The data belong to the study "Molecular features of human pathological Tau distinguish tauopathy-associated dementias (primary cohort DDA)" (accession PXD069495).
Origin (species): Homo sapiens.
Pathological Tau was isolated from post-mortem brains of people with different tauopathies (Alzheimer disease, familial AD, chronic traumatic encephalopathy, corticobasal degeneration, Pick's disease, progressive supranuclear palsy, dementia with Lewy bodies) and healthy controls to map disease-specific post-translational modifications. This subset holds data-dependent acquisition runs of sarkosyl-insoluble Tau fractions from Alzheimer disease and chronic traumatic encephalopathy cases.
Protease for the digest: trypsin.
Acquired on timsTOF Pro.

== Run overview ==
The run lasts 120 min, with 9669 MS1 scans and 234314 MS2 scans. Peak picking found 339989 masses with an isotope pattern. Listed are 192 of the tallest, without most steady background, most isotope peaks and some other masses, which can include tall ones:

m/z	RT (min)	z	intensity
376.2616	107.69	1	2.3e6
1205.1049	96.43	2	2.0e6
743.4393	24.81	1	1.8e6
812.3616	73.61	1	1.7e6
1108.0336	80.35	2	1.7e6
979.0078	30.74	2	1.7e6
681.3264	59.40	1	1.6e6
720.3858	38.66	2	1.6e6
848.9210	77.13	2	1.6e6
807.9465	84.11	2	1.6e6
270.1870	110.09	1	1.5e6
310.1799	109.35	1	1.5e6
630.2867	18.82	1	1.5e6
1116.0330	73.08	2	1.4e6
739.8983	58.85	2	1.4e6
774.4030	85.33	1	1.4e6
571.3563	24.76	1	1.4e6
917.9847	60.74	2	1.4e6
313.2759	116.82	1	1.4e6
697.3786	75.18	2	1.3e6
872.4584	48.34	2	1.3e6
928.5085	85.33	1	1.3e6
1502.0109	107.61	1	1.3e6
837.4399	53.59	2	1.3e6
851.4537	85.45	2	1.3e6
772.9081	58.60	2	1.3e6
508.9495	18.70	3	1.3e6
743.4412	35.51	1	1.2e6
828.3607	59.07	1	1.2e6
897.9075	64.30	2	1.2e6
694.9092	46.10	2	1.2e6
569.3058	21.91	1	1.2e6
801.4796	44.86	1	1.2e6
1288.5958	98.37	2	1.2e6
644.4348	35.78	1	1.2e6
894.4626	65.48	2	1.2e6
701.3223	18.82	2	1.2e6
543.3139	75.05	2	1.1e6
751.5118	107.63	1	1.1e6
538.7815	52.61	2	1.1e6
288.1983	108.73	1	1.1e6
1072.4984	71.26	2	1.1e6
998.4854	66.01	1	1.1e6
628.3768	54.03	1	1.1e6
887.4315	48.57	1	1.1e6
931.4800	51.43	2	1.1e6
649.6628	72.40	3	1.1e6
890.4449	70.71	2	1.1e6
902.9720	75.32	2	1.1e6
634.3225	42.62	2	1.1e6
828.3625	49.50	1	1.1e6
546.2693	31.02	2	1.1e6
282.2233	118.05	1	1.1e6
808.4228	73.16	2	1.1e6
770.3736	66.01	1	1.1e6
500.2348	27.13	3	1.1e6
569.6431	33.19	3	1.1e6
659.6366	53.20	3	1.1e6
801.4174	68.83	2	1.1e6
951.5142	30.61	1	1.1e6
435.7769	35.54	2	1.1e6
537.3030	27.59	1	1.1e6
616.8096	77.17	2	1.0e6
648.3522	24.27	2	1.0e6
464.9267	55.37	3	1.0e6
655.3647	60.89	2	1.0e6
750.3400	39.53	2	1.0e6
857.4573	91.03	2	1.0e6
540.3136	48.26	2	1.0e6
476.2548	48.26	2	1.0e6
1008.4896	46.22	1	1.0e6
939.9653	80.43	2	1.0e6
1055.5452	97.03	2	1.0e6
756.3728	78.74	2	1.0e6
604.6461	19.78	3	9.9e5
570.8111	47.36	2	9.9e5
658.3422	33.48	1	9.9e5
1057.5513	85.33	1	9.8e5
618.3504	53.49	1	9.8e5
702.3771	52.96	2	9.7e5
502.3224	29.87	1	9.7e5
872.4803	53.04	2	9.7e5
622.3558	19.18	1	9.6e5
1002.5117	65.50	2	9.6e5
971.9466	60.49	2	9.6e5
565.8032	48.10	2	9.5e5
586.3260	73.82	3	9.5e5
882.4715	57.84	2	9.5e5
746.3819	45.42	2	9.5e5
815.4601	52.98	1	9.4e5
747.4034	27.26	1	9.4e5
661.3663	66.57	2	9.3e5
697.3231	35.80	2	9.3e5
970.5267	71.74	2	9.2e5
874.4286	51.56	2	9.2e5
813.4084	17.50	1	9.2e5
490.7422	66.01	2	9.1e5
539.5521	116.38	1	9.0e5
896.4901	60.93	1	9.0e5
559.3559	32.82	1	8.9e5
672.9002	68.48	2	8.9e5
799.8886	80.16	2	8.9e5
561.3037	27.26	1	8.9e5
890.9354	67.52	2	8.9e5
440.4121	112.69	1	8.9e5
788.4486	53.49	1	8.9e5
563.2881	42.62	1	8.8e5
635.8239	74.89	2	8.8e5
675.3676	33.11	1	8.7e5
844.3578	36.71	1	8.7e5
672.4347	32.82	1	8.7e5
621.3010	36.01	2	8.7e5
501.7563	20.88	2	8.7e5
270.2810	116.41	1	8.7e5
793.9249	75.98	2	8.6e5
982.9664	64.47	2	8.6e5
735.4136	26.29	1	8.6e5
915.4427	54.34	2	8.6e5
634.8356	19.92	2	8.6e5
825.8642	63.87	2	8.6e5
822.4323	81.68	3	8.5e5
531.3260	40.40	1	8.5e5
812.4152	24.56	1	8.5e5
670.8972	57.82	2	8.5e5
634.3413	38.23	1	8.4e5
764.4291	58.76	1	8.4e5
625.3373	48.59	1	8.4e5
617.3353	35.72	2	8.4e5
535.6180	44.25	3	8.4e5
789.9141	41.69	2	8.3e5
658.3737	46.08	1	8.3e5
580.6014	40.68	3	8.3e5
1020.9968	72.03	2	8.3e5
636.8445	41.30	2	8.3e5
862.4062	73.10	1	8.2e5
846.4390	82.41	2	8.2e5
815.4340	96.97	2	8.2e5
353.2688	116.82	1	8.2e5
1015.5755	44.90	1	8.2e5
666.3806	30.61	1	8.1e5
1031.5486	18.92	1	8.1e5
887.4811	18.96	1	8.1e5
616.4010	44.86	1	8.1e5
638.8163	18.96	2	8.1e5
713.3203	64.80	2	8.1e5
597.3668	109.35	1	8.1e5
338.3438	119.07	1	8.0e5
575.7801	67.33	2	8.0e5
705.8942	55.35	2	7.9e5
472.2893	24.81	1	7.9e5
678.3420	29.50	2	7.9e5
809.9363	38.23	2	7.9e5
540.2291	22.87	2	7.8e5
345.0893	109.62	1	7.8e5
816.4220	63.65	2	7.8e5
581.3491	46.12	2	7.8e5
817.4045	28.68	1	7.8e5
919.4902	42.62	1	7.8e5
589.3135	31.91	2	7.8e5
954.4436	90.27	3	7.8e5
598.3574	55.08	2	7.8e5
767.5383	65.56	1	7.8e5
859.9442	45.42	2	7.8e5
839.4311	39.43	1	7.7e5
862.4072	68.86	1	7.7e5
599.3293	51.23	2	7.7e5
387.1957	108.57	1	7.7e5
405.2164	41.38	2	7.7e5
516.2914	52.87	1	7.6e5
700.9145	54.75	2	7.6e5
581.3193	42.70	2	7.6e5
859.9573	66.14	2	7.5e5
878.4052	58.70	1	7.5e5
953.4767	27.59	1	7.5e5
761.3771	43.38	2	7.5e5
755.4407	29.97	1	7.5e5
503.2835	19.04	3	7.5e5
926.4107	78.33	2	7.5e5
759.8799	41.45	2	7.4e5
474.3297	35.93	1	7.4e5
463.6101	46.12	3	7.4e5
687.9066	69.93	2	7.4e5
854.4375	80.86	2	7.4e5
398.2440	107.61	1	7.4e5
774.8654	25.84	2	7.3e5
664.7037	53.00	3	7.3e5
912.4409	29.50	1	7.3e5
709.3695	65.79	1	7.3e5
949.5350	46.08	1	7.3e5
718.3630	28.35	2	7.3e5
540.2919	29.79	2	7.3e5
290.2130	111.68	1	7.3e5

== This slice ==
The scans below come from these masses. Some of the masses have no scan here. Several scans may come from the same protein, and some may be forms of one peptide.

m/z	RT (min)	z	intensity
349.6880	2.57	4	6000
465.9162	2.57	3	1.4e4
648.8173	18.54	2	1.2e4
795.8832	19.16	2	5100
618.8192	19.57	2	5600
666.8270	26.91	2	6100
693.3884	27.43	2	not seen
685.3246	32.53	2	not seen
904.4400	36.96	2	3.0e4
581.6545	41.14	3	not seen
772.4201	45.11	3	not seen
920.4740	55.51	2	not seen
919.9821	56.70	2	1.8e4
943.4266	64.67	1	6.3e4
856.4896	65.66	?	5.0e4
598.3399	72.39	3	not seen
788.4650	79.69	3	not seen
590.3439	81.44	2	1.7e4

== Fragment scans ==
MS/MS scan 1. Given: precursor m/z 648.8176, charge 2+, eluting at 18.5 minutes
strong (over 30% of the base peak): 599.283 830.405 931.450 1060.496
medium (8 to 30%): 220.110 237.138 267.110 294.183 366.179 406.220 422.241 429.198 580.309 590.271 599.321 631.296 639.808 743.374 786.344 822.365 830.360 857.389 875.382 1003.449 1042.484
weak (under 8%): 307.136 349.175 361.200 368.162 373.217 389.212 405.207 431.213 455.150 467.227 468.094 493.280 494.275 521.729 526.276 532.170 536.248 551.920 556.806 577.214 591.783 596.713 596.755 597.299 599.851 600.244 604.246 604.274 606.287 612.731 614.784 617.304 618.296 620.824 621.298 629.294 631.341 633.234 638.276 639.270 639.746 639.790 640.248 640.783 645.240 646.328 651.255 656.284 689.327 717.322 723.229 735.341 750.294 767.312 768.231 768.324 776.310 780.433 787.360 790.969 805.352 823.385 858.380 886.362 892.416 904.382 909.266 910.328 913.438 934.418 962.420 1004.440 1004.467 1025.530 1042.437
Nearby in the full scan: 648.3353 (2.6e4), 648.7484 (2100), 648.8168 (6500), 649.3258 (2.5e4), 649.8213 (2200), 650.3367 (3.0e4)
First choice: VHETSYSAQFK
How sure: firm
Ion assignments: y2+ 294.183, y3+ 422.241, y4+ 493.280, y5+ 580.309, y6+ 743.374, y7+ 830.405, y8+ 931.450, y9+ 1060.496, y10++ 599.283, b2+ 237.138, b3+ 366.179, b4+ 467.227, b6+ 717.322, b8+ 875.382, b9+ 1003.449, y3-NH3+ 405.207, y8-H2O+ 913.438, y9-H2O+ 1042.484, y10-H2O++ 590.271, b5-H2O+ 536.248, b7-H2O+ 786.344, b8-H2O+ 857.389, b8-H2O++ 429.198, a6+ 689.327, precursor-H2O++ 639.808, internal HE 267.110

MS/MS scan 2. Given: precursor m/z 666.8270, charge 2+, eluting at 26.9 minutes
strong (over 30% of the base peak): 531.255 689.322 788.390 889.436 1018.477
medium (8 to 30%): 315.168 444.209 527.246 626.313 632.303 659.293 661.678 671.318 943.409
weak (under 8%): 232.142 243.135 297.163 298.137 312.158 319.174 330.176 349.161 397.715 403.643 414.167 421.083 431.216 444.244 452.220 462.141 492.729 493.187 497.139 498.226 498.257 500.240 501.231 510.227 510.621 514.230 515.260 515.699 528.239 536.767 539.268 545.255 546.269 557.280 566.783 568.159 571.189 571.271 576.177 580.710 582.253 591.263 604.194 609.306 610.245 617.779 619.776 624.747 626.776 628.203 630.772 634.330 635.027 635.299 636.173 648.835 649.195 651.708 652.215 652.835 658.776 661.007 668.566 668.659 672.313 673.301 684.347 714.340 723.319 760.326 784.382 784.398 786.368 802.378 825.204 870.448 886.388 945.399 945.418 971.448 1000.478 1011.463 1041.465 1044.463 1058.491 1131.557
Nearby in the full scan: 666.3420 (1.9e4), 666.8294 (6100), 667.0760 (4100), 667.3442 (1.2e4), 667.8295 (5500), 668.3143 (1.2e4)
First choice: NSLETVGTPDSGR
How sure: firm
Ion assignments: y2+ 232.142, y3+ 319.174, y5+ 531.255, y6+ 632.303, y7+ 689.322, y8+ 788.390, y9+ 889.436, y10+ 1018.477, y11+ 1131.557, b3+ 315.168, b4+ 444.209, b5+ 545.255, b8+ 802.378, y5-NH3+ 514.230, y7-H2O+ 671.318, y10-H2O+ 1000.478, y10-NH3++ 501.231, y11-H2O++ 557.280, b3-NH3+ 298.137, b5-H2O+ 527.246, b5-NH3+ 528.239, b6-H2O+ 626.313, b8-H2O+ 784.382, internal LE 243.135, internal SLET 431.216

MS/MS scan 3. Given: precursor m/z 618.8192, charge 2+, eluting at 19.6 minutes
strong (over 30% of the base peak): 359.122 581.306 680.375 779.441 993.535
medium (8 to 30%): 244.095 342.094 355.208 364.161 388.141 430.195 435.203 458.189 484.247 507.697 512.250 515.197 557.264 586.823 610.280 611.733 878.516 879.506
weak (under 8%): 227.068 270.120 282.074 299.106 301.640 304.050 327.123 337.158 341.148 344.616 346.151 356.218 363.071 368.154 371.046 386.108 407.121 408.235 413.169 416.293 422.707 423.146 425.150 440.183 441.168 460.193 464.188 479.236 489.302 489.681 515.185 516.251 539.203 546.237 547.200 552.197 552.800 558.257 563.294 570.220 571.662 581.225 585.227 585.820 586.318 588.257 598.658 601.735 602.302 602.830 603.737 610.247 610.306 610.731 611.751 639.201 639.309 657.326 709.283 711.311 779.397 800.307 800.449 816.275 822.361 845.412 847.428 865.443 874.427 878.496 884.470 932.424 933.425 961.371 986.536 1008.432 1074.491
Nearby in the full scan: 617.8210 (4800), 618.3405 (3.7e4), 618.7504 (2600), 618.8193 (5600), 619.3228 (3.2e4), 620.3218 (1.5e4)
First choice: DQDVVVPEHAK
How sure: firm
Ion assignments: y3+ 355.208, y4+ 484.247, y5+ 581.306, y6+ 680.375, y7+ 779.441, y8+ 878.516, y9+ 993.535, b2+ 244.095, b3+ 359.122, b4+ 458.189, b5+ 557.264, y5-H2O+ 563.294, b2-NH3+ 227.068, b3-NH3+ 342.094, b4-H2O+ 440.183, b4-NH3+ 441.168, b6-NH3+ 639.309, a4+ 430.195, precursor-NH3++ 610.306, internal PEH-H2O 346.151, internal PEH 364.161, internal PEHA 435.203

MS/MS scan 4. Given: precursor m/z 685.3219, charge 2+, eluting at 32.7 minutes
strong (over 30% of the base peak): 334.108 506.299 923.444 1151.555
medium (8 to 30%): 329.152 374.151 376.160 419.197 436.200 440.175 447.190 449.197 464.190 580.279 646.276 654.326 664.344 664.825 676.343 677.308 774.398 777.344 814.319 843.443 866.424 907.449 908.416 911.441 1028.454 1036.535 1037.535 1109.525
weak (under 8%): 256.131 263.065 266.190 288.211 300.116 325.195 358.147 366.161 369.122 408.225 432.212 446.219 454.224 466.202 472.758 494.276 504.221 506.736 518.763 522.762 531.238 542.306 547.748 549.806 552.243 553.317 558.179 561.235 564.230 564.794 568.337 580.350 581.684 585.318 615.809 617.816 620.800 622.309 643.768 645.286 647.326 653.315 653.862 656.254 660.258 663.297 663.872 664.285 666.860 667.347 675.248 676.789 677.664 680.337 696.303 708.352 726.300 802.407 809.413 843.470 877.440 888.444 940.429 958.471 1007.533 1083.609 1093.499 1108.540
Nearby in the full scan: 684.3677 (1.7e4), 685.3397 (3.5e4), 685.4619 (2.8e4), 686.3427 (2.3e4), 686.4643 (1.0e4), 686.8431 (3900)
First choice: AM[+15.9949]DIGGTSDPYVK
How sure: firm
Ion assignments: y4+ 506.299, y6+ 708.352, y7+ 809.413, y8+ 866.424, y9+ 923.444, y10+ 1036.535, y10++ 518.763, y11+ 1151.555, b3+ 334.108, b4+ 447.190, b5+ 504.221, b6+ 561.235, a4+ 419.197, precursor-CH4SO++ 653.315

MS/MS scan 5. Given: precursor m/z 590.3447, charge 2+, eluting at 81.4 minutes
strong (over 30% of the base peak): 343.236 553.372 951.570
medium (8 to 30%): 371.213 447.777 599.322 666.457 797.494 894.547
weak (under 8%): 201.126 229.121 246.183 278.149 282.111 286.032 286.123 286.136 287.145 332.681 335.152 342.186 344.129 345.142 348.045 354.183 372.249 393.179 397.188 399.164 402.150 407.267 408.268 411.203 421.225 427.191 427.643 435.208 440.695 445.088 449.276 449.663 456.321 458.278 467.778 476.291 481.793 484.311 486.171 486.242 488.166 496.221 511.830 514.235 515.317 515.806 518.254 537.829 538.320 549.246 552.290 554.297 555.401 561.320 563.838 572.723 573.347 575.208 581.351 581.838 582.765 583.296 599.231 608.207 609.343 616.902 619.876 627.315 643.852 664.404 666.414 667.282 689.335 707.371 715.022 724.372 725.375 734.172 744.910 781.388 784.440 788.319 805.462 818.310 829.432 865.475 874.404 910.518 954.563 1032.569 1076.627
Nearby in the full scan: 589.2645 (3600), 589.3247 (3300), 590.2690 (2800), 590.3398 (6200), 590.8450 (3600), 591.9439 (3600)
First choice: DLGPMIPLPVK
How sure: firm
Ion assignments: y2+ 246.183, y3+ 343.236, y4+ 456.321, y5+ 553.372, y6+ 666.457, y7+ 797.494, y8+ 894.547, y8++ 447.777, y9+ 951.570, y9++ 476.291, b2+ 229.121, b3+ 286.136, b5+ 514.235, b6+ 627.315, b7+ 724.372, y9-NH3++ 467.778, b5-H2O+ 496.221, a2+ 201.126, a5+ 486.242, a6+ 599.322, precursor-NH3++ 581.838, internal GPM 286.123, internal PMI 342.186, internal PLPV 407.267

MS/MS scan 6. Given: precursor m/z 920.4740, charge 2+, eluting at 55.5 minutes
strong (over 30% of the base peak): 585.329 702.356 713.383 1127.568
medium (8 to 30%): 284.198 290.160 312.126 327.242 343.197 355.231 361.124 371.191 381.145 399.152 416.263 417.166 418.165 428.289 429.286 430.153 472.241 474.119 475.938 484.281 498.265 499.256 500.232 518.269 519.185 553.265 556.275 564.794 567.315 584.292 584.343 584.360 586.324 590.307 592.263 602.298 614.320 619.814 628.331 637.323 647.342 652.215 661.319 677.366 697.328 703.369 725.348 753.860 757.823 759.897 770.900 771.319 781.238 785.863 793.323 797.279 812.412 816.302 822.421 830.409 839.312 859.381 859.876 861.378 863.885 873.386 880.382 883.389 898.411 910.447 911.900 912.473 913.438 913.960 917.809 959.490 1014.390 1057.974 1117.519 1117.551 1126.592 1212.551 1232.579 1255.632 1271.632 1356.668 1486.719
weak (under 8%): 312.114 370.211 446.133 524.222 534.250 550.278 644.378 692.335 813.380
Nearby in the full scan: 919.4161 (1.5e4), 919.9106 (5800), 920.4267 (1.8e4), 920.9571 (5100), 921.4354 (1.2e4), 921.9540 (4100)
First choice: AVAIETQPAQ[+0.9840]GELDAVAR
How sure: good
Ion assignments: y4+ 416.263, y6+ 644.378, y9+ 959.490, y11+ 1127.568, y12+ 1255.632, y13+ 1356.668, b4+ 355.231, b5+ 484.281, b6+ 585.329, b7+ 713.383, y8-H2O+ 812.412, y12-NH3++ 619.814, b6-H2O+ 567.315, a4+ 327.242, internal VAI 284.198, internal IETQ 472.241

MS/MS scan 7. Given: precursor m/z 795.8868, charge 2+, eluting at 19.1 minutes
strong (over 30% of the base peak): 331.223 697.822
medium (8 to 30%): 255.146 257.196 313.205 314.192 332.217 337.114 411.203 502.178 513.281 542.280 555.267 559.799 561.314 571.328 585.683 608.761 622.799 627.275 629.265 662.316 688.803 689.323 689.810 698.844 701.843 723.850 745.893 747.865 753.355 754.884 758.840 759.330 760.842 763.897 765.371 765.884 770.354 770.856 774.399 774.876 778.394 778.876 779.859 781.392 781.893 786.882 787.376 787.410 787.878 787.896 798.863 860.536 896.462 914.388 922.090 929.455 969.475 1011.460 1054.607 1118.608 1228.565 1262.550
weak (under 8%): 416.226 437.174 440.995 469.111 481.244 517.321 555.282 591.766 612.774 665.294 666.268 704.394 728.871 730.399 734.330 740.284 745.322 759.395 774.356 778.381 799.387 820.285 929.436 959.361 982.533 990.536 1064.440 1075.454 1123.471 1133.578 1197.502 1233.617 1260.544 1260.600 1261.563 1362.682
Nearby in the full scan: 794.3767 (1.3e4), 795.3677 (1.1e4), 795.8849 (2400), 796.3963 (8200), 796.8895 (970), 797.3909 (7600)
First choice: PVPGQTPHDESDRR
How sure: tentative
Ion assignments: y2+ 331.223, y5+ 662.316, y8+ 1011.460, y12++ 697.822, b9+ 929.455, b12+ 1260.544, y2-NH3+ 314.192, y6-H2O+ 759.330, y12-NH3++ 689.323, precursor-H2O++ 786.882, precursor-NH3++ 787.376, precursor-NH3++ 13C 787.878

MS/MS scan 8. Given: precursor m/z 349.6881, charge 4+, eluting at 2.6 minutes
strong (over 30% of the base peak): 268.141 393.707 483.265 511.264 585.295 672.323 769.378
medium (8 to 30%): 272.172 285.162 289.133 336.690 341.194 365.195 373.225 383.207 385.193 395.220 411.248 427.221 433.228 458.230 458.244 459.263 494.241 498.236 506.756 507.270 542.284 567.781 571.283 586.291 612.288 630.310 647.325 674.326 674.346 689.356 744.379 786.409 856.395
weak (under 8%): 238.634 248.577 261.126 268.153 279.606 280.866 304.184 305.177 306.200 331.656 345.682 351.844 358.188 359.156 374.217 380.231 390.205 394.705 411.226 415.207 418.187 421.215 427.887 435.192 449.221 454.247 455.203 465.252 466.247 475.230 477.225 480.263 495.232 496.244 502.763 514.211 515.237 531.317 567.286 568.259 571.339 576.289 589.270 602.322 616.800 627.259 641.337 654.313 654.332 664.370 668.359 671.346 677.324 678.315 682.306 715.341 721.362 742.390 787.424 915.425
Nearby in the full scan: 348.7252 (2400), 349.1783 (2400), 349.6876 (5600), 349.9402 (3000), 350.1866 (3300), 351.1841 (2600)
First choice: VQRPEPSC[+71.0371]RPR
How sure: firm
Ion assignments: y2+ 272.172, y4+ 602.322, y5+ 689.356, y6+ 786.409, y6++ 393.707, y7++ 458.230, y8++ 506.756, y9+++ 390.205, y3-NH3+ 411.248, y4-NH3+ 585.295, y5-H2O+ 671.346, y5-NH3+ 672.323, y6-NH3+ 769.378, y6-NH3++ 385.193, y7-H2O++ 449.221, y9-NH3++ 576.289, b6-NH3++ 345.682, internal RPE-H2O 365.195, internal RPE 383.207, internal SC[+71.0371]R 418.187, internal QRPE 511.264

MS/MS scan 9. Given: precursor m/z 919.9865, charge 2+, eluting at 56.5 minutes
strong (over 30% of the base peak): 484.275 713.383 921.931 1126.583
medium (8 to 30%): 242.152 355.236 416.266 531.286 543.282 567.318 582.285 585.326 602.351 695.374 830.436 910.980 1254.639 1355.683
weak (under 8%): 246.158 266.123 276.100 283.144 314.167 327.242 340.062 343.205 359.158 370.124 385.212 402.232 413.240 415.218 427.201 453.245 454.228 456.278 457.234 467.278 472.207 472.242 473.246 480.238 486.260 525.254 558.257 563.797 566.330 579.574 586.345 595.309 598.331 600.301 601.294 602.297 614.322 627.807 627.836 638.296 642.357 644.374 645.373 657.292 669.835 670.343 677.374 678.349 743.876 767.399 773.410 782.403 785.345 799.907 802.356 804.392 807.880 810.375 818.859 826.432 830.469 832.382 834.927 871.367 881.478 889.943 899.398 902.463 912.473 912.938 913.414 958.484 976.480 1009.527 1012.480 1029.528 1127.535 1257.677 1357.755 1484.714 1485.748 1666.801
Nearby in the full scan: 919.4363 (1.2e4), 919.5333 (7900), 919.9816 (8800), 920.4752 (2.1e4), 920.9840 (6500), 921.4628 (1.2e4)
Against scan 6, the neutral mass is about 0.98 Da lighter. Recurring here: scan 6's b4+, b5+, b6+, b7+, y4+ and y6+. Moved by the same mass: scan 6's y11+ to 1126.583, y12+ to 1254.639, y13+ to 1355.683.
First choice: AVAIETQPAQGELDAVAR
How sure: firm
Ion assignments: y2+ 246.158, y4+ 416.266, y5+ 531.286, y6+ 644.374, y7+ 773.410, y8+ 830.436, y9+ 958.484, y10+ 1029.528, y11+ 1126.583, y11++ 563.797, y12+ 1254.639, y12++ 627.836, y13+ 1355.683, y13++ 678.349, y14+ 1484.714, y16++ 834.927, b3+ 242.152, b4+ 355.236, b5+ 484.275, b6+ 585.326, b7+ 713.383, b9+ 881.478, b10+ 1009.527, y13-NH3++ 669.835, y16-NH3++ 826.432, b6-H2O+ 567.318, b7-H2O+ 695.374, a4+ 327.242, a5+ 456.278, precursor-H2O++ 910.980, internal ETQ 359.158, internal VAIE 413.240, internal AIET 415.218, internal IETQ 472.242

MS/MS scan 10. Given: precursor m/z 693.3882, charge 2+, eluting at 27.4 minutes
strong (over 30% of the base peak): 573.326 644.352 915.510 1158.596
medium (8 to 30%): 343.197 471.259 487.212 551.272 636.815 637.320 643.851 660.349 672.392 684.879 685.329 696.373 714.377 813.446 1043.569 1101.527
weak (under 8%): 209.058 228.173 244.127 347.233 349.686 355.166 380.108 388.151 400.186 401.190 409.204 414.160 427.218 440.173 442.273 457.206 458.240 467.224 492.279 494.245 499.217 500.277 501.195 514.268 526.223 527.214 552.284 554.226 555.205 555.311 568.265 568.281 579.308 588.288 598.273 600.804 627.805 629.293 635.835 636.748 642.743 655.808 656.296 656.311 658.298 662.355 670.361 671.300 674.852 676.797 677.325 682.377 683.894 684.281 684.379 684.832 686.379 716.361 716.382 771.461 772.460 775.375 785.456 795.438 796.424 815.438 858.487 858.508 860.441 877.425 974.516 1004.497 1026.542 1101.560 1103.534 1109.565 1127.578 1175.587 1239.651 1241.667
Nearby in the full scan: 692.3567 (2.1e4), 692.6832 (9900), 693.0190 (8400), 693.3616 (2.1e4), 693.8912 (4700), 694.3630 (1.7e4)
First choice: VKDQGSVVPESLK
How sure: firm
Ion assignments: y3+ 347.233, y5+ 573.326, y6+ 672.392, y7+ 771.461, y8+ 858.487, y9+ 915.510, y10+ 1043.569, y11+ 1158.596, y12++ 643.851, b2+ 228.173, b3+ 343.197, b4+ 471.259, b7+ 714.377, b8+ 813.446, b12+ 1239.651, y5-H2O+ 555.311, y10-NH3+ 1026.542, b6-NH3+ 598.273, b7-H2O+ 696.373, b8-H2O+ 795.438, b8-NH3+ 796.424, b11-NH3+ 1109.565, a7+ 686.379, a8+ 785.456, precursor-H2O++ 684.379, precursor-NH3++ 684.879, internal KD 244.127, internal PESL 427.218, y12++ 13C 644.352
Likely also present: NPSDSAVHSPFTK [z=2] - b4+ 414.160, y4+ 492.279, b5+ 501.195, b7+ 671.300, y7+ 815.438

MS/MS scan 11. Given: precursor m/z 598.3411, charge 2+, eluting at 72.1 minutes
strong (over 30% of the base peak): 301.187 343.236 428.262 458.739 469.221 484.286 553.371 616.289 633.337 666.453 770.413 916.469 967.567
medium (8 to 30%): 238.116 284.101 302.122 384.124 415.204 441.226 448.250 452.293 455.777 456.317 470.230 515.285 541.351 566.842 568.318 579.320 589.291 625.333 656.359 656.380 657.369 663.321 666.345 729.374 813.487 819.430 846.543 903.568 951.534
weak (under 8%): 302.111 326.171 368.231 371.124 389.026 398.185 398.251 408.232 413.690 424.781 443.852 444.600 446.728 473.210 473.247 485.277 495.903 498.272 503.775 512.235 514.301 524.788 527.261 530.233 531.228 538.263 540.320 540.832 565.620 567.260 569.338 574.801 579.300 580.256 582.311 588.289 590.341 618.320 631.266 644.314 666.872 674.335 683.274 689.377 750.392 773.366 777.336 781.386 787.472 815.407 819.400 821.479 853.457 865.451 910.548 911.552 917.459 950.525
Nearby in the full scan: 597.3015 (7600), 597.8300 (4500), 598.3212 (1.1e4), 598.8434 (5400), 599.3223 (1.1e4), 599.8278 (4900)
Against scan 5, this peptide measures about 15.99 Da heavier. Shared peaks include scan 5's y3+, y4+, y5+ and y6+. Moved by the same mass, divided by the ion's charge: scan 5's b5+ to 530.233, y7+ to 813.487, y8+ to 910.548, y8++ to 455.777, y9+ to 967.567.
First choice: DLGPM[+15.9949]IPLPVK
How sure: firm
Ion assignments: y3+ 343.236, y4+ 456.317, y5+ 553.371, y6+ 666.453, y7+ 813.487, y8+ 910.548, y8++ 455.777, y9+ 967.567, y9++ 484.286, y10++ 540.832, b5+ 530.233, b8+ 853.457, y8-CH4SO+ 846.543, y9-CH4SO+ 903.568, y9-NH3+ 950.525, internal LGPM[+15.9949] 415.204, internal PM[+15.9949]IPL 568.318, y8+ 13C 911.552

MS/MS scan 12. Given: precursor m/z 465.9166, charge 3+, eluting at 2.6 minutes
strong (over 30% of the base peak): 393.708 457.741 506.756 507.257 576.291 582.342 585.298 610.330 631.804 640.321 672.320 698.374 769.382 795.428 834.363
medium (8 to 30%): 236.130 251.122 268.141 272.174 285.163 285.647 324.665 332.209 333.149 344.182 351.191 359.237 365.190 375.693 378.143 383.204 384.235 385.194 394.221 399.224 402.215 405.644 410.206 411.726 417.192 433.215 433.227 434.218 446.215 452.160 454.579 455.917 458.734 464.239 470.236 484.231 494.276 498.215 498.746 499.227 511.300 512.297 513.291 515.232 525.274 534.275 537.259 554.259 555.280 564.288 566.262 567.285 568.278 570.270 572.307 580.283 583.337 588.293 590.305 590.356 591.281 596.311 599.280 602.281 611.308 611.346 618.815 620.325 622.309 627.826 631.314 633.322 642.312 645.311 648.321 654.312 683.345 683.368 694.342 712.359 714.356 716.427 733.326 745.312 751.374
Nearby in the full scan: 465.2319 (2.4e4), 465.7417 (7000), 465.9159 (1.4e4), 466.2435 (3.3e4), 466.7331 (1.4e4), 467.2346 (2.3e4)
The same neutral mass as scan 8, in a different charge state and at about the same time. Shared peaks include scan 8's y2+, y6++ and y8++.
First choice: VQRPEPSC[+71.0371]RPR
How sure: good
Ion assignments: y2+ 272.174, y6++ 393.708, y8++ 506.756, b3+ 384.235, b5+ 610.330, b10++ 611.308, y4-NH3+ 585.298, y5-NH3+ 672.320, y6-NH3+ 769.382, y6-NH3++ 385.194, y9-NH3++ 576.291, y10-NH3++ 640.321, a5+ 582.342, precursor++ 698.374, internal RPE 383.204, y8++ 13C 507.257

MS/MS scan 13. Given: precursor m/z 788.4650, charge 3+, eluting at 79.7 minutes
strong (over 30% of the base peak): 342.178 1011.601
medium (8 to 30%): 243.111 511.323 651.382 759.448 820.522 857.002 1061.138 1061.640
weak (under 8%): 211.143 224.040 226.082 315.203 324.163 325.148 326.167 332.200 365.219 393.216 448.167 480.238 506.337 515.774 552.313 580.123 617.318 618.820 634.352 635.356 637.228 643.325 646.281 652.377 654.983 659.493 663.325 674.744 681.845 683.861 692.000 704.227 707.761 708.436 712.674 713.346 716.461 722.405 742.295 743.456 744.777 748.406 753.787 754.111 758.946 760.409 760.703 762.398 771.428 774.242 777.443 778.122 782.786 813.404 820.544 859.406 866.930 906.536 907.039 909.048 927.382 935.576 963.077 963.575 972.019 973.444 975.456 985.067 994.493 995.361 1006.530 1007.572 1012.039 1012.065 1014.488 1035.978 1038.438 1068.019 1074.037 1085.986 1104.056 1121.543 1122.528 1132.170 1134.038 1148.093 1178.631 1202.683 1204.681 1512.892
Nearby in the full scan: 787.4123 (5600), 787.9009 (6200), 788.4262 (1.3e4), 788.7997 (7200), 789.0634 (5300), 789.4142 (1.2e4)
First choice: NQVPIVPVPLKDQDPLVPVPAK
How sure: good
Ion assignments: y3+ 315.203, y5+ 511.323, y8+ 820.522, y11+ 1178.631, y14++ 758.946, y16++ 857.002, y17++ 906.536, y18++ 963.077, y19++ 1011.601, y20++ 1061.138, y20+++ 707.761, b2+ 243.111, b3+ 342.178, b5+ 552.313, b6+ 651.382, b2-NH3+ 226.082, b3-H2O+ 324.163, b3-NH3+ 325.148, b6-NH3+ 634.352, precursor-NH3+++ 782.786, internal PI 211.143, internal PVPA 365.219, internal PIVPV 506.337, y14++ 13C 759.448, y17++ 13C 907.039, y18++ 13C 963.575, y20++ 13C 1061.640

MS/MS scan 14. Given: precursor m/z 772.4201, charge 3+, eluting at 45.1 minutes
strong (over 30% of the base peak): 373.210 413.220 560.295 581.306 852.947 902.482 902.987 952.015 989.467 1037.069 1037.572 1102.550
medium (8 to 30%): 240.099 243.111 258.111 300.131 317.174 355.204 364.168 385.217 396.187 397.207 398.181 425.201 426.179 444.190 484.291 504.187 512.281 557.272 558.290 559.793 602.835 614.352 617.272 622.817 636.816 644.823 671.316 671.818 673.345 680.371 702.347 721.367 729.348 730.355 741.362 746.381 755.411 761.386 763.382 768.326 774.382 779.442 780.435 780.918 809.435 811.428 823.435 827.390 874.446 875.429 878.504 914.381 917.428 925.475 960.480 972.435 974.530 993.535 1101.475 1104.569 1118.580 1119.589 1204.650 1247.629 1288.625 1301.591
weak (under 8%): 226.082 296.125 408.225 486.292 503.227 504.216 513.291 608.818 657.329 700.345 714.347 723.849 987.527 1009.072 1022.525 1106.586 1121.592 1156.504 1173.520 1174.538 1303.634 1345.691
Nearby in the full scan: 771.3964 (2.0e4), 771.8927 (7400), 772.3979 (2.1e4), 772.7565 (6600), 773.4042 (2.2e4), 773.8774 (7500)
Compared with scan 3, this peptide measures about 1078.61 Da heavier. Shared peaks include that scan's y3+, y5+, y6+, y7+, y8+ and y9+.
First choice: NQGLVVSGPVKDQDVVVPEHAK
How sure: firm
Ion assignments: y3+ 355.204, y5+ 581.306, y6+ 680.371, y7+ 779.442, y8+ 878.504, y9+ 993.535, y10+ 1121.592, y14++ 780.918, y15++ 809.435, y16++ 852.947, y17++ 902.482, y18++ 952.015, y20++ 1037.069, b2+ 243.111, b3+ 300.131, b4+ 413.220, b5+ 512.281, b8+ 755.411, y10-NH3+ 1104.569, b2-NH3+ 226.082, b4-NH3+ 396.187, a4+ 385.217, y17++ 13C 902.987, y20++ 13C 1037.572

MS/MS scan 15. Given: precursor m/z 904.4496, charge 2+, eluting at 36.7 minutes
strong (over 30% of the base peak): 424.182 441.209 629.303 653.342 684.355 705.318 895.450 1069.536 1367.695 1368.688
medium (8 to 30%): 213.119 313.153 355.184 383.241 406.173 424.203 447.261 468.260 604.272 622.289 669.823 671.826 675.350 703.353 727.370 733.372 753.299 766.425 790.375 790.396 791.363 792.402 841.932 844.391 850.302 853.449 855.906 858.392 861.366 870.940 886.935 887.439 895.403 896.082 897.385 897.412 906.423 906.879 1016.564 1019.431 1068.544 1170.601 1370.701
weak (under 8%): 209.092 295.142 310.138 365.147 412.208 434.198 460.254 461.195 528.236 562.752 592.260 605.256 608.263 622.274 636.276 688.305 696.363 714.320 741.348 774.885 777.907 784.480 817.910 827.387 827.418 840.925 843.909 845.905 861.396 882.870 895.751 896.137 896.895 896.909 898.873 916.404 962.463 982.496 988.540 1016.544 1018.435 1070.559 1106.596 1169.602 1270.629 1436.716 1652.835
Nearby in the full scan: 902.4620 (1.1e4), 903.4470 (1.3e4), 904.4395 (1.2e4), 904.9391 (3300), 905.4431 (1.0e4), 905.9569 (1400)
First choice: QPSQPTTSQSLGQLQAH
How sure: firm
Ion assignments: y4+ 468.260, y6+ 653.342, y7+ 766.425, y8+ 853.449, y10+ 1068.544, y11+ 1169.602, y12+ 1270.629, y13+ 1367.695, y13++ 684.355, b3+ 313.153, b4+ 441.209, b8+ 827.387, b16+ 1652.835, y13-H2O++ 675.350, b2-NH3+ 209.092, b3-H2O+ 295.142, b4-NH3+ 424.182, b6-NH3+ 622.289, b14-NH3+ 1436.716, precursor-H2O++ 895.450, y13+ 13C 1368.688

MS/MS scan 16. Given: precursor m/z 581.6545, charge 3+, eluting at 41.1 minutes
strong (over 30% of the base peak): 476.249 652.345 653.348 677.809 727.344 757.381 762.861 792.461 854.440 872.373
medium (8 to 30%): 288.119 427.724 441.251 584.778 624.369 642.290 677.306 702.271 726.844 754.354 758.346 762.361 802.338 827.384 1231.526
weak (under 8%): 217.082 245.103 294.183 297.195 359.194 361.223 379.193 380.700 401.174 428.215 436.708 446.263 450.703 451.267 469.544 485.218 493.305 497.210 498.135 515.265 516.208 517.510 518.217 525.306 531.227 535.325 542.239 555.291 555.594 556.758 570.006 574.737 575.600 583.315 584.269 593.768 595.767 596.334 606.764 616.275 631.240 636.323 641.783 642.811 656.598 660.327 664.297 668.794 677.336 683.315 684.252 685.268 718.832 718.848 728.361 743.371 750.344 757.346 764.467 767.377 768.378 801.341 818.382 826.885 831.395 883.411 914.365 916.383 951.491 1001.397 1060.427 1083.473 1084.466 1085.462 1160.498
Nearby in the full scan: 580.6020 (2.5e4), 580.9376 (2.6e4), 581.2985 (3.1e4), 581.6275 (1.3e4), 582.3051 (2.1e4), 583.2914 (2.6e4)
First choice: LGEKPAPVPPPGEDALR
How sure: good
Ion assignments: y6+ 660.327, y7+ 757.381, y7++ 379.193, y8+ 854.440, y8++ 427.724, y9+ 951.491, y9++ 476.249, b5+ 525.306, b6+ 596.334, b8+ 792.461, a8+ 764.467, internal PVP 294.183, internal KPA 297.195

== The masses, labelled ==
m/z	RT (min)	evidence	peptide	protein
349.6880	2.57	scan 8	VQRPEPSC[+71.0371]RPR	MAP6
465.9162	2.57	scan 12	VQRPEPSC[+71.0371]RPR	MAP6
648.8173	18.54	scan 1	VHETSYSAQFK	MAP6
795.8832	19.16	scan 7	PVPGQTPHDESDRR (uncertain)	SYT7 (or a close relative), if the peptide is right
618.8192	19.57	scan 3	DQDVVVPEHAK	MAP6
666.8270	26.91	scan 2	NSLETVGTPDSGR	SYT7 (or a close relative)
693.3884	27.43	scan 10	VKDQGSVVPESLK	MAP6
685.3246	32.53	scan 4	AM[+15.9949]DIGGTSDPYVK	SYT7 (or a close relative)
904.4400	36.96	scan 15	QPSQPTTSQSLGQLQAH	SYT7 (or a close relative)
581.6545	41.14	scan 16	LGEKPAPVPPPGEDALR	SYT7 (or a close relative)
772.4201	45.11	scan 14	NQGLVVSGPVKDQDVVVPEHAK	MAP6
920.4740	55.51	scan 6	AVAIETQPAQ[+0.9840]GELDAVAR	MAP6
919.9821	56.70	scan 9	AVAIETQPAQGELDAVAR	MAP6
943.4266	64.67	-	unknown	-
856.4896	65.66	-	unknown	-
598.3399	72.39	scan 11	DLGPM[+15.9949]IPLPVK	MAP6
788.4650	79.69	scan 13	NQVPIVPVPLKDQDPLVPVPAK	MAP6
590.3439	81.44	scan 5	DLGPMIPLPVK	MAP6

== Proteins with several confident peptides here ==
- Scans 1, 3, 5, 6, 8, 9, 10, 11, 12, 13 and 14: 8 peptides of Microtubule-associated protein 6 (MAP6, Q96JE9). These scans cover residues 64-81, 130-140, 331-341, 495-505, 548-560, 671-692 and 748-769 of its 813 residues.
- Scans 2, 4, 15 and 16: 4 peptides of Isoform 3 of Synaptotagmin-7 (SYT7, O43581-3). These scans cover residues 51-63, 139-155, 239-255 and 578-590 of its 686 residues. Each could also come from a close relative. Scan 7 may belong here too.